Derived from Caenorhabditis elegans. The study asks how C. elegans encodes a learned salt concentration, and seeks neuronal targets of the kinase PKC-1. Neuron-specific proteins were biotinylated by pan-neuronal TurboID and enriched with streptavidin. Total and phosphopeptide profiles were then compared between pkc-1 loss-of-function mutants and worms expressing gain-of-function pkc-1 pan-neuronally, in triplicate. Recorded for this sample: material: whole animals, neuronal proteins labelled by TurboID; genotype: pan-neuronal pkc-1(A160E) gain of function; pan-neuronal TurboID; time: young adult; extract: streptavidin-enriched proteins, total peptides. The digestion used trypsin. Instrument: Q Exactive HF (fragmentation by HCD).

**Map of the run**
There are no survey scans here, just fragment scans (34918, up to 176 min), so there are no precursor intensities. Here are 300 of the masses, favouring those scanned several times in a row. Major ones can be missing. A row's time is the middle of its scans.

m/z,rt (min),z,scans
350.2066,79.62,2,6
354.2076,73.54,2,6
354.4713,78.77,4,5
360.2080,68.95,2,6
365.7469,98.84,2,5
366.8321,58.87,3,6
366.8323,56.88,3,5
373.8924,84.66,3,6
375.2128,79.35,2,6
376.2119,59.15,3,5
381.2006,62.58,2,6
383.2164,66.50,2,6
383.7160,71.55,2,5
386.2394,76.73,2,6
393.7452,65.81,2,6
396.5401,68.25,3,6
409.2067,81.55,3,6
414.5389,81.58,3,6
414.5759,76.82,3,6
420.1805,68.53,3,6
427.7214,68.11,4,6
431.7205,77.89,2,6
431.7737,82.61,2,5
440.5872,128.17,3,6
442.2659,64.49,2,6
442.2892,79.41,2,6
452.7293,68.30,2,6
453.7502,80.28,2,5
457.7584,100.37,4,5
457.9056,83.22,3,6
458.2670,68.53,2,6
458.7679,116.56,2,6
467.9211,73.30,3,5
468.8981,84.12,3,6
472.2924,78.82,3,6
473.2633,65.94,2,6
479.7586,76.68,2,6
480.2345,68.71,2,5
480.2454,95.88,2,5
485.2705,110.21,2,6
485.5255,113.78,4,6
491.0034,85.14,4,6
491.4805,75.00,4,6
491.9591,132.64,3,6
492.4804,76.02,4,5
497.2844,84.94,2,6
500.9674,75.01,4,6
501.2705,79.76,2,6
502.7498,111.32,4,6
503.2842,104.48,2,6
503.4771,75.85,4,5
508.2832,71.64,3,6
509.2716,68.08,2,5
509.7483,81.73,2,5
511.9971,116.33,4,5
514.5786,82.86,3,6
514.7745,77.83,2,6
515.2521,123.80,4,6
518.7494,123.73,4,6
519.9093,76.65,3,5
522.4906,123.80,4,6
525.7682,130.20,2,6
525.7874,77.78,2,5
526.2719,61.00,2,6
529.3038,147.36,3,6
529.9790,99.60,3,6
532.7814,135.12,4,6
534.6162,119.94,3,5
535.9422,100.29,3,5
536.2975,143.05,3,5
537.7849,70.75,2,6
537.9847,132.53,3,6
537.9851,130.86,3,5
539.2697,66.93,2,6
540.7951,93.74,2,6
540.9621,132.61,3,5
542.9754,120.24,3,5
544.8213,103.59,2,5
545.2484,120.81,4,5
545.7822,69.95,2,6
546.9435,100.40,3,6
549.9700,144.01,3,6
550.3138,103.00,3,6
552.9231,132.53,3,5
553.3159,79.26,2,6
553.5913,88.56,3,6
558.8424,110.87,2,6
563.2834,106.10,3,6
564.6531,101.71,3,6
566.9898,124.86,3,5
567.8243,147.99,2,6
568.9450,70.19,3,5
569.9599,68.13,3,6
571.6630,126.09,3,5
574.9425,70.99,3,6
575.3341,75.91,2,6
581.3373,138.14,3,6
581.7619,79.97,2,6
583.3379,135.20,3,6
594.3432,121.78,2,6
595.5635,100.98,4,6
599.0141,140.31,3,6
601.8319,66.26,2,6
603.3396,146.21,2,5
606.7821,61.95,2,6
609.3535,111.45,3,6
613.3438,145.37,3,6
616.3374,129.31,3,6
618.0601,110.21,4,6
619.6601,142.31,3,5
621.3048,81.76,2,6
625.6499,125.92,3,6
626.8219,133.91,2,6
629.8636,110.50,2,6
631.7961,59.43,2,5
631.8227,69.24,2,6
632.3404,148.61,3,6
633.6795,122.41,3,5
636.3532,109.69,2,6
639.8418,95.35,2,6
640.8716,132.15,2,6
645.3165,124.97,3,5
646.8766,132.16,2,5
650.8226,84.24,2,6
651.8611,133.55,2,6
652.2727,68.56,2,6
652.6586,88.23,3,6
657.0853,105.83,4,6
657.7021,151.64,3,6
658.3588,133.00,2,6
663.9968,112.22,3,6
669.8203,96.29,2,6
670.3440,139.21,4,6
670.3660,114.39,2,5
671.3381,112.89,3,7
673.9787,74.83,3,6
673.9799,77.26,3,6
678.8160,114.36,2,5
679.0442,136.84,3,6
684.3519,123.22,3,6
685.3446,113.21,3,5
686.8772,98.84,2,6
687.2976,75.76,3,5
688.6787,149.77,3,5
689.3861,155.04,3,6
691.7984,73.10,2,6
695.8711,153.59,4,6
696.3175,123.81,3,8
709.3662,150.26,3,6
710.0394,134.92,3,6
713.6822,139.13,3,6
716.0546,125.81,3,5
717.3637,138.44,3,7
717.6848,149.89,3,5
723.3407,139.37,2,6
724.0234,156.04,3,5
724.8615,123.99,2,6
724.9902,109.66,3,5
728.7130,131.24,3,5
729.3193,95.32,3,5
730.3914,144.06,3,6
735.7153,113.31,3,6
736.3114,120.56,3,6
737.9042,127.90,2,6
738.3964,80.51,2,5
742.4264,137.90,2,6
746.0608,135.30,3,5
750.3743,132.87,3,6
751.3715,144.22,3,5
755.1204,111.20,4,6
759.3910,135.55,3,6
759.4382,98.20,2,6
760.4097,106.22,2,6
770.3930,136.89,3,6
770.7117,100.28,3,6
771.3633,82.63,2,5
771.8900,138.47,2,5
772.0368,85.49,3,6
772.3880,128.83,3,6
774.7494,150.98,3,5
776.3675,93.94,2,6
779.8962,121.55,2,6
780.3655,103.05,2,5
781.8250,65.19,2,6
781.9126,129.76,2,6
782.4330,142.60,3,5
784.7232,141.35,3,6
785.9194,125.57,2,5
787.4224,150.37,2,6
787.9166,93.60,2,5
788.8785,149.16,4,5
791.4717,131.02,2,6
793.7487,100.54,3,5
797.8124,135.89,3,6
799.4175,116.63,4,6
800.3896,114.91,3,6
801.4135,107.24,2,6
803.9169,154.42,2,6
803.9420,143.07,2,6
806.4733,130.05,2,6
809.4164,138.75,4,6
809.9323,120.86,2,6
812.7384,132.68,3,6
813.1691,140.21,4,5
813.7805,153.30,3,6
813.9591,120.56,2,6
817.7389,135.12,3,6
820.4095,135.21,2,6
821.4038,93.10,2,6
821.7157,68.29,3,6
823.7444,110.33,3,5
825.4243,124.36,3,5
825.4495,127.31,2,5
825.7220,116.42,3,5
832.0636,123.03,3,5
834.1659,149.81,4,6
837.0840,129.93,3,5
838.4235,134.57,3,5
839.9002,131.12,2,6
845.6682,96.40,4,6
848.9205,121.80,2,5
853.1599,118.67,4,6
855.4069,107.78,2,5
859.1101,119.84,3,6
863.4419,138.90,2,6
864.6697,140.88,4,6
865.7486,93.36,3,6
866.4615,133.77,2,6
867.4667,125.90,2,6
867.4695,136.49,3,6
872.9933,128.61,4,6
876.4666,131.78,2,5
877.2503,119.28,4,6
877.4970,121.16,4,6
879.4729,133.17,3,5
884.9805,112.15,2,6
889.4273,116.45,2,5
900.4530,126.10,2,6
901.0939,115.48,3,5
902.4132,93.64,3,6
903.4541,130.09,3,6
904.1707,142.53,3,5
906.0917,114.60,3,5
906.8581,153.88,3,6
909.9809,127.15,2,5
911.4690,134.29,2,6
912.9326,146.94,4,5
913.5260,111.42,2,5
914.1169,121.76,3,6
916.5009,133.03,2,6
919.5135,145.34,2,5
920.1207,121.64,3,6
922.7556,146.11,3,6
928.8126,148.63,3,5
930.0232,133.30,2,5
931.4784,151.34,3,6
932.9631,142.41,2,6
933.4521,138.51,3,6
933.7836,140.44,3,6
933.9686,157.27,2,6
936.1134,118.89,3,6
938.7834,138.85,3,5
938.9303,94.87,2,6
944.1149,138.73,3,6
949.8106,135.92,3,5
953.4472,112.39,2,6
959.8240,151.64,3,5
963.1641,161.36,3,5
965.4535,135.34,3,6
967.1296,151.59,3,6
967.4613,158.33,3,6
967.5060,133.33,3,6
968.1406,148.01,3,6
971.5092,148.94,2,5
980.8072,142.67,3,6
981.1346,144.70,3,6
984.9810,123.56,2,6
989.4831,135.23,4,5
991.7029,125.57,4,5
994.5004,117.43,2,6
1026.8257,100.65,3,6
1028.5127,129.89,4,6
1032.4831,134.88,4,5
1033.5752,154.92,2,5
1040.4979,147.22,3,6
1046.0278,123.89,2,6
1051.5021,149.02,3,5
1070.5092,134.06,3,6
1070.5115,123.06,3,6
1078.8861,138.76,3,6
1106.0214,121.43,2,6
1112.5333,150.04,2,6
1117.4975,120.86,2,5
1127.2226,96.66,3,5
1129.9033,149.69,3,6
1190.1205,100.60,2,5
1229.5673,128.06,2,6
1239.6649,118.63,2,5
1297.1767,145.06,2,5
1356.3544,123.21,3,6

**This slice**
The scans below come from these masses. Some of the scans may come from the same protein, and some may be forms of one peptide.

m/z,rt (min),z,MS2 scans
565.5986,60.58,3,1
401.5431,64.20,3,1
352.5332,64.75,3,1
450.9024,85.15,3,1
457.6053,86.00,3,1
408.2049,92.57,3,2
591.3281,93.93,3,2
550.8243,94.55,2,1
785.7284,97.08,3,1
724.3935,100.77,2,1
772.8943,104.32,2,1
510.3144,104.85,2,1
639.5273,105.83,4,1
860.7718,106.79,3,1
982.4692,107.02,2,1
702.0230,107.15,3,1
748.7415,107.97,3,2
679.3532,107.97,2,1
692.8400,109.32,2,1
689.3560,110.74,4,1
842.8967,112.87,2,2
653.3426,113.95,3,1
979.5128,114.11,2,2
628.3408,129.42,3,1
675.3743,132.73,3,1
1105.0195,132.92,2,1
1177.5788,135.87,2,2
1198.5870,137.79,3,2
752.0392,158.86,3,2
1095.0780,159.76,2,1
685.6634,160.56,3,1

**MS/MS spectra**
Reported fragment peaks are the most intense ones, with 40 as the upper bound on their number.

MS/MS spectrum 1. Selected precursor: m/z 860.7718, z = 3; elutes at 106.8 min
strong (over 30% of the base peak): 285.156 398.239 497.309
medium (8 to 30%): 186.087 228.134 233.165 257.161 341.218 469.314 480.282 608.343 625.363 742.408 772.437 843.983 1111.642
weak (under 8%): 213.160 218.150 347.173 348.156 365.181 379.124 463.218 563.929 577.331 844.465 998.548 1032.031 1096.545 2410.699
Candidates, best first:
- LFQEC[+57.0215]SEPTYTILGAKPNVVDAK [90%]
Source protein: LIN-24 (Twenty-four) Like (lntl-1, H2KYP1)
Marked peaks: y2 at 218.150, y7 at 742.408, y10 at 998.548, y11 at 1111.642, y16^2 at 843.983, y19^2 at 1032.031, y20^2 at 1096.545, a2 at 233.165

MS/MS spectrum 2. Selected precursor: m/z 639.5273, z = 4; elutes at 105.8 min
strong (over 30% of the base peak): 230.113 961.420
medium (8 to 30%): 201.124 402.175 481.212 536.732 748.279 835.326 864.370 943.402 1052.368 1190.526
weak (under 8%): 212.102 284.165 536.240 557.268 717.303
Candidates, best first:
- TYHWC[+57.0215]SC[+57.0215]GLSITQPFC[+57.0215]DGTHK [90%]
Source protein: Iron-binding zinc finger CDGSH type domain-containing protein (cisd-3.2, Q9BKQ9)
Marked peaks: y5 at 557.268, y6 at 717.303, y7 at 864.370, y8 at 961.420, y8^2 at 481.212, y10 at 1190.526, b3 at 402.175, b5 at 748.279, b6 at 835.326, b8 at 1052.368, y8-H2O at 943.402, y9-H2O^2 at 536.240, y9-NH3^2 at 536.732, internal LS at 201.124, internal TQ-H2O at 212.102, internal TQ at 230.113

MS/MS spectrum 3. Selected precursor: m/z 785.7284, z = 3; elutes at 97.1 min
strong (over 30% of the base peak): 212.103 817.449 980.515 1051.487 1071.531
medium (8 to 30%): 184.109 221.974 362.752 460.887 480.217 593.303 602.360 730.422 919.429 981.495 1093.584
Candidates, best first:
- DAVGHLGDATNPNLYSQSQVLR [90%]
Source protein: SMP-30/Gluconolactonase/LRE-like region domain-containing protein (poml-3, B1V898)
Marked peaks: y5 at 602.360, y6 at 730.422, y7 at 817.449, y8 at 980.515, y9 at 1093.584, b5 at 480.217, b6 at 593.303, b11 at 1051.487, b10-H2O at 919.429, internal NP-CO at 184.109, internal NP at 212.103

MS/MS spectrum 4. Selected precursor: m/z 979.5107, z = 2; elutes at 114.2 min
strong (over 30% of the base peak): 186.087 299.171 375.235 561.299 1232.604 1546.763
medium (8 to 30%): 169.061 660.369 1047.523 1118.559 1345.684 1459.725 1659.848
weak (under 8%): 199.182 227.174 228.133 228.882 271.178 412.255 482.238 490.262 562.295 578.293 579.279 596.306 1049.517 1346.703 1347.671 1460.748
Candidates, best first:
- GQIISNINAC[+57.0215]QVVADSIR [99%]
Source protein: T-complex protein 1 subunit eta (cct-7, Q9TZS5)
Marked peaks: y3 at 375.235, y4 at 490.262, y5 at 561.299, y6 at 660.369, y9 at 1047.523, y10 at 1118.559, y11 at 1232.604, y12 at 1345.684, y13 at 1459.725, y14 at 1546.763, y15 at 1659.848, b2 at 186.087, b3 at 299.171, b4 at 412.255, b2-NH3 at 169.061, b6-NH3 at 596.306, a3 at 271.178, internal II-CO at 199.182, internal II at 227.174, internal NI at 228.133

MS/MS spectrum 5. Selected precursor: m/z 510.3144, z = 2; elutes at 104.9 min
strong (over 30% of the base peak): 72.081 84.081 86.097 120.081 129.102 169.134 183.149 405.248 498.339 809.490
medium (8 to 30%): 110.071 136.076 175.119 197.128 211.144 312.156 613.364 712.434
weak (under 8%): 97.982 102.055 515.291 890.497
Candidates, best first:
- PLPVDPLLR [99%]
Source protein: L-threonine 3-dehydrogenase, mitochondrial (CELE_F08F3.4, Q22945)
Marked peaks: y1 at 175.119, y4 at 498.339, y5 at 613.364, y6 at 712.434, y7 at 809.490, y7^2 at 405.248, b2 at 211.144, a2 at 183.149, internal PV-CO at 169.134, internal PV at 197.128, internal PVD at 312.156, immonium V at 72.081, immonium L/I at 86.097

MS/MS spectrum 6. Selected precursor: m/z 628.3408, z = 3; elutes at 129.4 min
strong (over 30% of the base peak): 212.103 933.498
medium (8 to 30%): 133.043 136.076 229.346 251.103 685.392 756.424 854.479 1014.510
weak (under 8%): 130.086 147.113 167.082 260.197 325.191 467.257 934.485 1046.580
Candidates, best first:
- KLSLNEALC[+57.0215]GYNFLIK [90%]
Source protein: DNaJ domain (Prokaryotic heat shock protein) (dnj-19, O16303)
Marked peaks: y1 at 147.113, y2 at 260.197, y7 at 854.479, y8 at 1014.510, b6 at 685.392, b7 at 756.424, y1-NH3 at 130.086, immonium C(cam) at 133.043, immonium Y at 136.076

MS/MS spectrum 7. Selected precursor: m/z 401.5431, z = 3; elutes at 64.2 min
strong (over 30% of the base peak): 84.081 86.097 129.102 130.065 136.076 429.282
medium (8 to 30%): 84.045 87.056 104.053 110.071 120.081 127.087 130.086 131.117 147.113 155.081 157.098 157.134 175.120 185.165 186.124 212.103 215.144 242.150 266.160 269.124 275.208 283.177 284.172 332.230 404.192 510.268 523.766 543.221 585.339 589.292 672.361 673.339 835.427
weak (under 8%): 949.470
Candidates, best first:
- VGPNYSSTLHK [99%]
Source protein: Uncharacterized protein (tag-18, Q22508)
Marked peaks: y1 at 147.113, y2 at 284.172, y5 at 585.339, y6 at 672.361, y7 at 835.427, y8 at 949.470, y9^2 at 523.766, b2 at 157.098, y1-NH3 at 130.086, y2-H2O at 266.160, a2 at 129.102, internal GP-CO at 127.087, internal GP at 155.081, internal PN at 212.103, internal GPN at 269.124, immonium K-NH3 at 84.081, immonium L/I at 86.097, immonium N at 87.056, immonium H at 110.071, immonium Y at 136.076

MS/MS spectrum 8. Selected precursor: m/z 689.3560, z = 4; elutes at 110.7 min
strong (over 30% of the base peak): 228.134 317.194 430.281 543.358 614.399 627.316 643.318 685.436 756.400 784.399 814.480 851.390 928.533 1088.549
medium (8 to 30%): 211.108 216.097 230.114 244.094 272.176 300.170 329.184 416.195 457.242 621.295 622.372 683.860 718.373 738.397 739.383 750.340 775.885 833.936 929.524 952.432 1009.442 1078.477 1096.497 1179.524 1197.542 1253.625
Candidates, best first:
- KLAAHTPGFSGADISNVC[+57.0215]NEAALIAAR [90%]
Source protein: AFG3-like protein spg-7 (spg-7, Q9N3T5)
Marked peaks: y3 at 317.194, y4 at 430.281, y5 at 543.358, y6 at 614.399, y7 at 685.436, y8 at 814.480, y9 at 928.533, y10 at 1088.549, b6 at 622.372, b13 at 1253.625, b13^2 at 627.316, b14^2 at 683.860, b16^2 at 784.399, b17^2 at 833.936, y3-NH3 at 300.170, b15-H2O^2 at 718.373, b16-NH3^2 at 775.885, internal SGA at 216.097, internal NE at 244.094

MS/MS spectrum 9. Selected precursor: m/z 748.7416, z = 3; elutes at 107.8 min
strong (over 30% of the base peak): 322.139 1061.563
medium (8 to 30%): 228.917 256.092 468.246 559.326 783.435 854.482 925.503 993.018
Candidates, best first:
- ARLELAEAHNTIHSLEAQLK [60%]
- none of these [40%]
Source protein: Moesin/ezrin/radixin homolog 1 (erm-1, G5EBK3), if the peptide is right
Marked peaks: y8 at 925.503, b7 at 783.435, b8 at 854.482, b18^2 at 993.018

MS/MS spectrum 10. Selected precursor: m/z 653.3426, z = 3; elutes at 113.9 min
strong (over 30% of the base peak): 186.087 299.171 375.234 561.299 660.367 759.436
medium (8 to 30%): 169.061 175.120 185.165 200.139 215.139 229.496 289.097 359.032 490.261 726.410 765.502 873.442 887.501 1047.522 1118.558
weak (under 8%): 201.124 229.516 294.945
Same neutral mass as scan 4, at another charge and at about the same time. Recurring here: scan 4's b2, b3, y3, y4, y5, y6, y9 and y10.
Candidates, best first:
- GQIISNINAC[+57.0215]QVVADSIR [99%]
Source protein: T-complex protein 1 subunit eta (cct-7, Q9TZS5)
Marked peaks: y1 at 175.120, y3 at 375.234, y4 at 490.261, y5 at 561.299, y6 at 660.367, y7 at 759.436, y8 at 887.501, y9 at 1047.522, y10 at 1118.558, b2 at 186.087, b3 at 299.171, b7 at 726.410, b2-NH3 at 169.061, internal IS at 201.124, internal C[+57.0215]Q at 289.097

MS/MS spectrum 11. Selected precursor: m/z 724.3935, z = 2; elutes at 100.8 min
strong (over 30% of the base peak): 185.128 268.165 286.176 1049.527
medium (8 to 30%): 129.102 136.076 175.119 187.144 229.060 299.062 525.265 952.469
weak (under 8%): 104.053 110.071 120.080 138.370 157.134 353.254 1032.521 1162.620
Candidates, best first: unidentified

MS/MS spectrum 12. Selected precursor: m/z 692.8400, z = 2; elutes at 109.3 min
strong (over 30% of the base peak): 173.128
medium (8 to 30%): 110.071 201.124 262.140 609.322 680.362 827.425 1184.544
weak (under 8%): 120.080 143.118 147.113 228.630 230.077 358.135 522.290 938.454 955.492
Candidates, best first: no confident match
Part of the spectrum fits: SLNNQFASFIDK (2+, m/z 692.35): y1 at 147.113, b2 at 201.124, y2 at 262.140, y4 at 522.290, y5 at 609.322, y6 at 680.362, y7 at 827.425, y8 at 955.492

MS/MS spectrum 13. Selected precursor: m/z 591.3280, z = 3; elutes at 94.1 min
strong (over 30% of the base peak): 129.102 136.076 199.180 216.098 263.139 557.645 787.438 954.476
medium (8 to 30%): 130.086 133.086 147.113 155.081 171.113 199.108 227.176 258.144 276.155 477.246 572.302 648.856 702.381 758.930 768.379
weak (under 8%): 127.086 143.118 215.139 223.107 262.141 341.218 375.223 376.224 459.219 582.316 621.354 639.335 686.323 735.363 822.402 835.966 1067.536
Candidates, best first:
- TPGLTNVRPVSFQVEK [90%]
Source protein: Iron-binding zinc finger CDGSH type domain-containing protein (cisd-3.2, Q9BKQ9)
Marked peaks: y1 at 147.113, y2 at 276.155, y3 at 375.223, y12^2 at 702.381, y13^2 at 758.930, y14^2 at 787.438, y15^2 at 835.966, y15^3 at 557.645, b2 at 199.108, y1-H2O at 129.102, y1-NH3 at 130.086, y2-H2O at 258.144, a2 at 171.113

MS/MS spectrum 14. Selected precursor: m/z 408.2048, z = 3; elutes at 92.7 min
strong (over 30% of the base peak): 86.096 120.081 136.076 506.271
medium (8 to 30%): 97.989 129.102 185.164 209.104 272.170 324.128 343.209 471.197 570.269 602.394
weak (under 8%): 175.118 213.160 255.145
Candidates, best first:
- AHDFVFYAPR [99%]
Source protein: Moesin/ezrin/radixin homolog 1 (erm-1, G5EBK3)
Marked peaks: y1 at 175.118, y2 at 272.170, y3 at 343.209, y4 at 506.271, b2 at 209.104, b3 at 324.128, b4 at 471.197, b5 at 570.269, y2-NH3 at 255.145, immonium F at 120.081, immonium Y at 136.076

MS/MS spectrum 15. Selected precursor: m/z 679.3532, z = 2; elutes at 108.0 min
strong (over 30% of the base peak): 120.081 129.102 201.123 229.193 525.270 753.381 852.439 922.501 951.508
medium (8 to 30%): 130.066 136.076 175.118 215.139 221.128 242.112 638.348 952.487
Candidates, best first:
- ASTFVVDLSQYK [90%]
Source protein: DeHydrogenases, Short chain (dhs-19, Q22392)
Marked peaks: y4 at 525.270, y5 at 638.348, y6 at 753.381, y7 at 852.439, y8 at 951.508, y1-H2O at 129.102, b3-H2O at 242.112, internal LS at 201.123, immonium F at 120.081, immonium Y at 136.076

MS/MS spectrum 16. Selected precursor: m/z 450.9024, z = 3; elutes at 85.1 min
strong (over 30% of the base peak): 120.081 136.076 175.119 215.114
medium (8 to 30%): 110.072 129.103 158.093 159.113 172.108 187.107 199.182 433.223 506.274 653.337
Candidates, best first:
- KAHDFVFYAPR [90%]
Source protein: Moesin/ezrin/radixin homolog 1 (erm-1, G5EBK3)
Marked peaks: y1 at 175.119, y3^2 at 172.108, y4 at 506.274, y5 at 653.337, y1-NH3 at 158.093, immonium H at 110.072, immonium F at 120.081, immonium Y at 136.076

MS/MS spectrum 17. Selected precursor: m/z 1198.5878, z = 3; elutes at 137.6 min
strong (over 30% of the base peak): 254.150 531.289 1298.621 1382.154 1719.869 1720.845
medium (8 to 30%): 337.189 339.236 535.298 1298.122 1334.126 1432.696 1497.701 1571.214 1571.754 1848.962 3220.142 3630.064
Candidates, best first:
- VGPLSFETPAPGEMAFDKPYSEATAQLIDQEVR [60%]
- none of these [40%]
Source protein: AFG3-like protein spg-7 (spg-7, Q9N3T5), if the peptide is right
Marked peaks: y4 at 531.289, y15 at 1719.869, y23^2 at 1298.122, y25^2 at 1382.154, y26^2 at 1432.696, b3 at 254.150

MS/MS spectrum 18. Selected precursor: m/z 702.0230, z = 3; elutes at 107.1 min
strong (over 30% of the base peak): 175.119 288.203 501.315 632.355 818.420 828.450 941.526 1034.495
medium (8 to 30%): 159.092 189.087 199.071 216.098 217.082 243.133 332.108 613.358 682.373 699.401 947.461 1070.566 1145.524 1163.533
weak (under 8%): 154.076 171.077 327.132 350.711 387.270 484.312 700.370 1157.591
Candidates, best first:
- KLLEESQLESEDAMNVLR [99%]
Source protein: Paramyosin (unc-15, P10567)
Marked peaks: y1 at 175.119, y2 at 288.203, y3 at 387.270, y4 at 501.315, y5 at 632.355, y7 at 818.420, y8 at 947.461, y9 at 1034.495, y10 at 1163.533, b4 at 484.312, b5 at 613.358, b7 at 828.450, b8 at 941.526, b9 at 1070.566, b10 at 1157.591, y10-H2O at 1145.524, b6-H2O at 682.373, internal ES-CO at 189.087, internal ES-H2O at 199.071, internal SQ at 216.098, internal ES at 217.082, internal LE at 243.133, internal SED at 332.108

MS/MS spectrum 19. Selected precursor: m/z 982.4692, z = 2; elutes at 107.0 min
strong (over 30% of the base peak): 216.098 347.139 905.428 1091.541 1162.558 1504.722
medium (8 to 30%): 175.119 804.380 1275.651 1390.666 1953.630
Candidates, best first:
- SQMLNDLASVTSAQDVER [99%]
Source protein: UDP-glucose 6-dehydrogenase (sqv-4, Q19905)
Marked peaks: y1 at 175.119, y7 at 804.380, y8 at 905.428, y10 at 1091.541, y11 at 1162.558, y12 at 1275.651, y13 at 1390.666, y14 at 1504.722, b2 at 216.098, b3 at 347.139

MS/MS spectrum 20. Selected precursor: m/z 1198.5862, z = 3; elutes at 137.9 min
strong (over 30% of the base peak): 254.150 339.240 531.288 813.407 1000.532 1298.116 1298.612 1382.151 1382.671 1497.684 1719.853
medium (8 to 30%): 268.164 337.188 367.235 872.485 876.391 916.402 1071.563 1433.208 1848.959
Candidates, best first:
- VGPLSFETPAPGEMAFDKPYSEATAQLIDQEVR [90%]
Source protein: AFG3-like protein spg-7 (spg-7, Q9N3T5)
Marked peaks: y4 at 531.288, y7 at 872.485, y8 at 1000.532, y9 at 1071.563, y15 at 1719.853, y23^2 at 1298.116, y25^2 at 1382.151, b3 at 254.150, b4 at 367.235, b8-H2O at 813.407, a4 at 339.240, internal GPL at 268.164, y23^2+i at 1298.612

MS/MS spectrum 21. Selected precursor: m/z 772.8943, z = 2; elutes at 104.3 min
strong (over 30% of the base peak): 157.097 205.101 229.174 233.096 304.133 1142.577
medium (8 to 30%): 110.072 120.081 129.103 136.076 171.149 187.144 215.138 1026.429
Candidates, best first:
- TMAVNTNALFYTAK [60%]
- none of these [40%]
Source protein: DeHydrogenases, Short chain (dhs-19, Q22392), if the peptide is right
Marked peaks: y10 at 1142.577, b2 at 233.096, b3 at 304.133, y1-H2O at 129.103, a2 at 205.101, immonium F at 120.081, immonium Y at 136.076

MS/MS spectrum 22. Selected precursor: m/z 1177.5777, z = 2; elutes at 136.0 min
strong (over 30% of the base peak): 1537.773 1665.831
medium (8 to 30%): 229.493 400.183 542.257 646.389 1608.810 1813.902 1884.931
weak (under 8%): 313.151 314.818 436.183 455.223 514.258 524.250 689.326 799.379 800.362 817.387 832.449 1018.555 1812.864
Candidates, best first:
- SPSQAAFGAPFGSMSVADLGSLTR [90%]
Source protein: Paramyosin (unc-15, P10567)
Marked peaks: y6 at 646.389, y8 at 832.449, y10 at 1018.555, y15 at 1537.773, y16 at 1608.810, y17 at 1665.831, b4 at 400.183, b6 at 542.257, b7 at 689.326, b9 at 817.387, b6-H2O at 524.250, b9-H2O at 799.379, b9-NH3 at 800.362, internal PSQ at 313.151, internal PSQAA at 455.223

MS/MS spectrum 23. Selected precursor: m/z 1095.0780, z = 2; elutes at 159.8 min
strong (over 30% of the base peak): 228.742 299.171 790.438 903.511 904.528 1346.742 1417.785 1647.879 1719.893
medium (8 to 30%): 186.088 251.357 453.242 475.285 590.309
Candidates, best first:
- NAITAATEAAC[+57.0215]LVLSIDQTVK [90%]
Source protein: T-complex protein 1 subunit eta (cct-7, Q9TZS5)
Marked peaks: y4 at 475.285, y5 at 590.309, y7 at 790.438, y8 at 903.511, y12 at 1346.742, y13 at 1417.785, y15 at 1647.879, b2 at 186.088, b3 at 299.171, b5-H2O at 453.242

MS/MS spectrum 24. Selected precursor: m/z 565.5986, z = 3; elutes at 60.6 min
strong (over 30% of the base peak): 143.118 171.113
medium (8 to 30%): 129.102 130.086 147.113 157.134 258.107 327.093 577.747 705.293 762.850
Candidates, best first:
- AVEQLHEEQEHSMK [60%]
- none of these [40%]
Source protein: Paramyosin (unc-15, P10567), if the peptide is right
Marked peaks: y1 at 147.113, y9^2 at 577.747, y12^2 at 762.850, b2 at 171.113, y1-H2O at 129.102, y1-NH3 at 130.086, a2 at 143.118, internal EQ at 258.107

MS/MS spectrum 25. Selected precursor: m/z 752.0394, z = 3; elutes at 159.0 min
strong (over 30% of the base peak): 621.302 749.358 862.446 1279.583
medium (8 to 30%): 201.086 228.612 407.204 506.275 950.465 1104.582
Candidates, best first:
- AKFYPEDVAEEIIQDVTMR [90%]
Source protein: Moesin/ezrin/radixin homolog 1 (erm-1, G5EBK3)
Marked peaks: y3 at 407.204, y4 at 506.275, y5 at 621.302, y6 at 749.358, y7 at 862.446, y9 at 1104.582, b8 at 950.465, b11 at 1279.583, internal AE at 201.086

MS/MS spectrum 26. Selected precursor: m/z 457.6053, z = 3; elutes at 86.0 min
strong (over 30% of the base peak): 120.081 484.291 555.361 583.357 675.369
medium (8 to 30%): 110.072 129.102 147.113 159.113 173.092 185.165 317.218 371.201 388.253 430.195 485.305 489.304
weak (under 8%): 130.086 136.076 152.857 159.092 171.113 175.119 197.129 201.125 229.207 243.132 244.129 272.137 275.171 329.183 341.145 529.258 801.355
Candidates, best first:
- DRVLVLGETAAVK [99%]
Source protein: Dolichyl-diphosphooligosaccharide--protein glycosyltransferase 48 kDa subunit (ostb-1, P45971)
Marked peaks: y1 at 147.113, y3 at 317.218, y3^2 at 159.113, y4 at 388.253, y5 at 489.304, y7 at 675.369, b2 at 272.137, b3 at 371.201, b4 at 484.291, b5 at 583.357, y1-H2O at 129.102, y1-NH3 at 130.086, y7-H2O^2 at 329.183, a5 at 555.361, internal LG at 171.113, internal TA at 173.092, internal TAA at 244.129

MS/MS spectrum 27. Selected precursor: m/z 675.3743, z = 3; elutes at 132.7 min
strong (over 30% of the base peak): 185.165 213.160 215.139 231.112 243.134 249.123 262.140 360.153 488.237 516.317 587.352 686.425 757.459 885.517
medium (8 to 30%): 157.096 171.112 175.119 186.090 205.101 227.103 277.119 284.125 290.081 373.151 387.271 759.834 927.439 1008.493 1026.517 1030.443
Candidates, best first:
- VLIGGESSPEGLQAVAELVR [90%]
Source protein: UDP-glucose 6-dehydrogenase (sqv-4, Q19905)
Marked peaks: y1 at 175.119, y3 at 387.271, y4 at 516.317, y5 at 587.352, y6 at 686.425, y7 at 757.459, y8 at 885.517, b2 at 213.160, b11 at 1026.517, b11-H2O at 1008.493, a2 at 185.165, internal IG at 171.112, internal EL-CO at 215.139, internal PE at 227.103, internal EL at 243.134, internal PEG at 284.125

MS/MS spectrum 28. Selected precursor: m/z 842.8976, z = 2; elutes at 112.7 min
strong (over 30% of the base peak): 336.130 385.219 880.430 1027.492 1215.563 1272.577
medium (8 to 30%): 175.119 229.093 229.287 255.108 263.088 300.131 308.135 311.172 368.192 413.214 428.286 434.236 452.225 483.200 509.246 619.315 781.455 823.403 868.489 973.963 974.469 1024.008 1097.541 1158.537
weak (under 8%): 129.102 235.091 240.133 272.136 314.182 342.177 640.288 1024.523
Candidates, best first:
- AGGGGLGGMFGGFGQSTAR [99%]
Source protein: AFG3-like protein spg-7 (spg-7, Q9N3T5)
Marked peaks: y1 at 175.119, y4 at 434.236, y6 at 619.315, y8 at 823.403, y9 at 880.430, y10 at 1027.492, y11 at 1158.537, y12 at 1215.563, y13 at 1272.577, b5 at 300.131, b6 at 413.214, b7-H2O at 452.225, b8-H2O at 509.246, b9-H2O at 640.288, a5 at 272.136, a6 at 385.219, internal GGGG at 229.093

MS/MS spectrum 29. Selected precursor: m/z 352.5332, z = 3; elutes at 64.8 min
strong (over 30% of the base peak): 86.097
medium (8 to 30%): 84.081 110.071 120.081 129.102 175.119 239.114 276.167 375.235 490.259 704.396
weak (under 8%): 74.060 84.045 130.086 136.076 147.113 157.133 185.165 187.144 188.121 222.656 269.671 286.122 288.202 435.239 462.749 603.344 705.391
Candidates, best first:
- LTHTLDVTR [99%]
Source protein: ABC-type antigen peptide transporter (haf-4, Q9TZD9)
Marked peaks: y1 at 175.119, y2 at 276.167, y3 at 375.235, y3^2 at 188.121, y4 at 490.259, y5 at 603.344, y6 at 704.396, y8-H2O^2 at 462.749, b4-H2O at 435.239, a2 at 187.144, internal TH at 239.114, immonium T at 74.060, immonium L/I at 86.097, immonium H at 110.071

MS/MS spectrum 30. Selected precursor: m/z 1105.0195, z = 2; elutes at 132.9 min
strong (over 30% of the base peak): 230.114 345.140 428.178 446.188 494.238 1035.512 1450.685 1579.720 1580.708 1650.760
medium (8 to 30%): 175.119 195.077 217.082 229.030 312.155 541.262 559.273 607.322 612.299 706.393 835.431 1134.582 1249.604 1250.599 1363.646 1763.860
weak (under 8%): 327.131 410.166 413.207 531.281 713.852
Candidates, best first:
- TQDTIAESNDVAEEVLSTMR [99%]
Source protein: ABC-type antigen peptide transporter (haf-4, Q9TZD9)
Marked peaks: y1 at 175.119, y4 at 494.238, y5 at 607.322, y6 at 706.393, y7 at 835.431, y9 at 1035.512, y10 at 1134.582, y11 at 1249.604, y12 at 1363.646, y13 at 1450.685, y14 at 1579.720, y15 at 1650.760, y16 at 1763.860, b2 at 230.114, b3 at 345.140, b4 at 446.188, b5 at 559.273, b3-H2O at 327.131, b4-H2O at 428.178, b5-H2O at 541.262, b6-H2O at 612.299, internal DT at 217.082, y11+i at 1250.599

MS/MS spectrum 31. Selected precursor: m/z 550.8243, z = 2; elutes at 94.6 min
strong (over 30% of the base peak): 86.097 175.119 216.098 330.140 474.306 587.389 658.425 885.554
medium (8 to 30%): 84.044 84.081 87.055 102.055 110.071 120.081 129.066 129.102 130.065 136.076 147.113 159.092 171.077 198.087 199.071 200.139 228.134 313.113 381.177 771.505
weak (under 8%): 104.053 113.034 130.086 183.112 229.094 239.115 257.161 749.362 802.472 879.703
Candidates, best first:
- TNNLALSIVR [99%]
Source protein: Dolichyl-diphosphooligosaccharide--protein glycosyltransferase 48 kDa subunit (ostb-1, P45971)
Marked peaks: y1 at 175.119, y4 at 474.306, y5 at 587.389, y6 at 658.425, y7 at 771.505, y8 at 885.554, b2 at 216.098, b3 at 330.140, y2-NH3 at 257.161, b2-H2O at 198.087, b2-NH3 at 199.071, b3-NH3 at 313.113, internal NL-CO at 200.139, internal NL at 228.134, internal NN at 229.094, immonium L/I at 86.097, immonium N at 87.055

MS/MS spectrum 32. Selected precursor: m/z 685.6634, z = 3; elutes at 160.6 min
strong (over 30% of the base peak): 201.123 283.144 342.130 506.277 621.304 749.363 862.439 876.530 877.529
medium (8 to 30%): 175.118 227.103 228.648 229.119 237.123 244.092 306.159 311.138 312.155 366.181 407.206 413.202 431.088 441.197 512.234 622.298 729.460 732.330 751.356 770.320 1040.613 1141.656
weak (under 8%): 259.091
Relative to scan 25, the neutral mass is about 199.13 Da lighter. Recurring here: that scan's y3, y4, y5, y6 and y7.
Candidates, best first:
- FYPEDVAEEIIQDVTMR [99%]
Source protein: Moesin/ezrin/radixin homolog 1 (erm-1, G5EBK3)
Marked peaks: y1 at 175.118, y2 at 306.159, y3 at 407.206, y4 at 506.277, y5 at 621.304, y6 at 749.363, y7 at 862.439, b2 at 311.138, y6-NH3 at 732.330, y6-H2O^2 at 366.181, y13-NH3^2 at 751.356, a2 at 283.144, internal VT at 201.123, internal PE at 227.103, internal QD at 244.092, internal EE at 259.091, internal PED at 342.130, internal PEDV at 441.197, internal PEDVA at 512.234

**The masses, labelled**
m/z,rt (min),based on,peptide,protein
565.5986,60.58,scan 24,AVEQLHEEQEHSMK (uncertain),"unc-15, if the peptide is right"
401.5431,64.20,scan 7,VGPNYSSTLHK,tag-18
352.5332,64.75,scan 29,LTHTLDVTR,haf-4
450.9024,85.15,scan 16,KAHDFVFYAPR,erm-1
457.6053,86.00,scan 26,DRVLVLGETAAVK,ostb-1
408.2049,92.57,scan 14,AHDFVFYAPR,erm-1
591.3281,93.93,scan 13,TPGLTNVRPVSFQVEK,cisd-3.2
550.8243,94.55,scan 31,TNNLALSIVR,ostb-1
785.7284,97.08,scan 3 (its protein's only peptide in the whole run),DAVGHLGDATNPNLYSQSQVLR,poml-3 (rests on one peptide)
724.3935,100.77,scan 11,unassigned,-
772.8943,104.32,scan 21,TMAVNTNALFYTAK (uncertain),"dhs-19, if the peptide is right"
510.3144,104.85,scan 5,PLPVDPLLR,"L-threonine 3-dehydrogenase, mitochondrial (Q22945)"
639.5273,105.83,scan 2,TYHWC[+57.0215]SC[+57.0215]GLSITQPFC[+57.0215]DGTHK,cisd-3.2
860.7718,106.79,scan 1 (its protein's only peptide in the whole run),LFQEC[+57.0215]SEPTYTILGAKPNVVDAK,lntl-1 (rests on one peptide)
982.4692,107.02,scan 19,SQMLNDLASVTSAQDVER,sqv-4
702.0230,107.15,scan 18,KLLEESQLESEDAMNVLR,unc-15
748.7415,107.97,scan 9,ARLELAEAHNTIHSLEAQLK (uncertain),"erm-1, if the peptide is right"
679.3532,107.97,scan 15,ASTFVVDLSQYK,dhs-19
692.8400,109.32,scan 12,unassigned,-
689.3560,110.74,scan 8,KLAAHTPGFSGADISNVC[+57.0215]NEAALIAAR,spg-7
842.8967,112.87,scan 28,AGGGGLGGMFGGFGQSTAR,spg-7
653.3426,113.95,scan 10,GQIISNINAC[+57.0215]QVVADSIR,cct-7
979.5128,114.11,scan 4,GQIISNINAC[+57.0215]QVVADSIR,cct-7
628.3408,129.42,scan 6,KLSLNEALC[+57.0215]GYNFLIK,dnj-19
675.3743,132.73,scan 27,VLIGGESSPEGLQAVAELVR,sqv-4
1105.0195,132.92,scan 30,TQDTIAESNDVAEEVLSTMR,haf-4
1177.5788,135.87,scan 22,SPSQAAFGAPFGSMSVADLGSLTR,unc-15
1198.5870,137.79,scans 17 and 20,VGPLSFETPAPGEMAFDKPYSEATAQLIDQEVR,spg-7
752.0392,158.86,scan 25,AKFYPEDVAEEIIQDVTMR,erm-1
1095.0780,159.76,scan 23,NAITAATEAAC[+57.0215]LVLSIDQTVK,cct-7
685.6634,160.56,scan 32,FYPEDVAEEIIQDVTMR,erm-1

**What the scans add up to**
- Scans 2 and 13: 2 peptides of Iron-binding zinc finger CDGSH type domain-containing protein (cisd-3.2, Q9BKQ9). These scans cover residues 57-93 of its 156 residues.
- Scans 4, 10 and 23: 2 peptides of T-complex protein 1 subunit eta (cct-7, Q9TZS5). These scans cover residues 20-37 and 499-519 of its 535 residues.
- Scans 8, 20 and 28: 3 peptides of AFG3-like protein spg-7 (spg-7, Q9N3T5). These scans cover residues 263-281, 493-519 and 655-687 of its 782 residues. Scan 17 may belong here too.
- Scans 14, 16, 25 and 32: 4 peptides of Moesin/ezrin/radixin homolog 1 (erm-1, G5EBK3). These scans cover residues 84-102 and 265-275 of its 564 residues. Scan 9 may belong here too.
- Scans 18 and 22: 2 peptides of Paramyosin (unc-15, P10567). These scans cover residues 14-37 and 103-120 of its 872 residues. Scan 24 may belong here too.
- Scans 19 and 27: 2 peptides of UDP-glucose 6-dehydrogenase (sqv-4, Q19905). These scans cover residues 185-204 and 381-398 of its 481 residues.
- Scans 26 and 31: 2 peptides of Dolichyl-diphosphooligosaccharide--protein glycosyltransferase 48 kDa subunit (ostb-1, P45971). These scans cover residues 21-33 and 185-194 of its 445 residues.
- Scans 29 and 30: 2 peptides of ABC-type antigen peptide transporter (haf-4, Q9TZD9). These scans cover residues 351-370 and 389-397 of its 787 residues.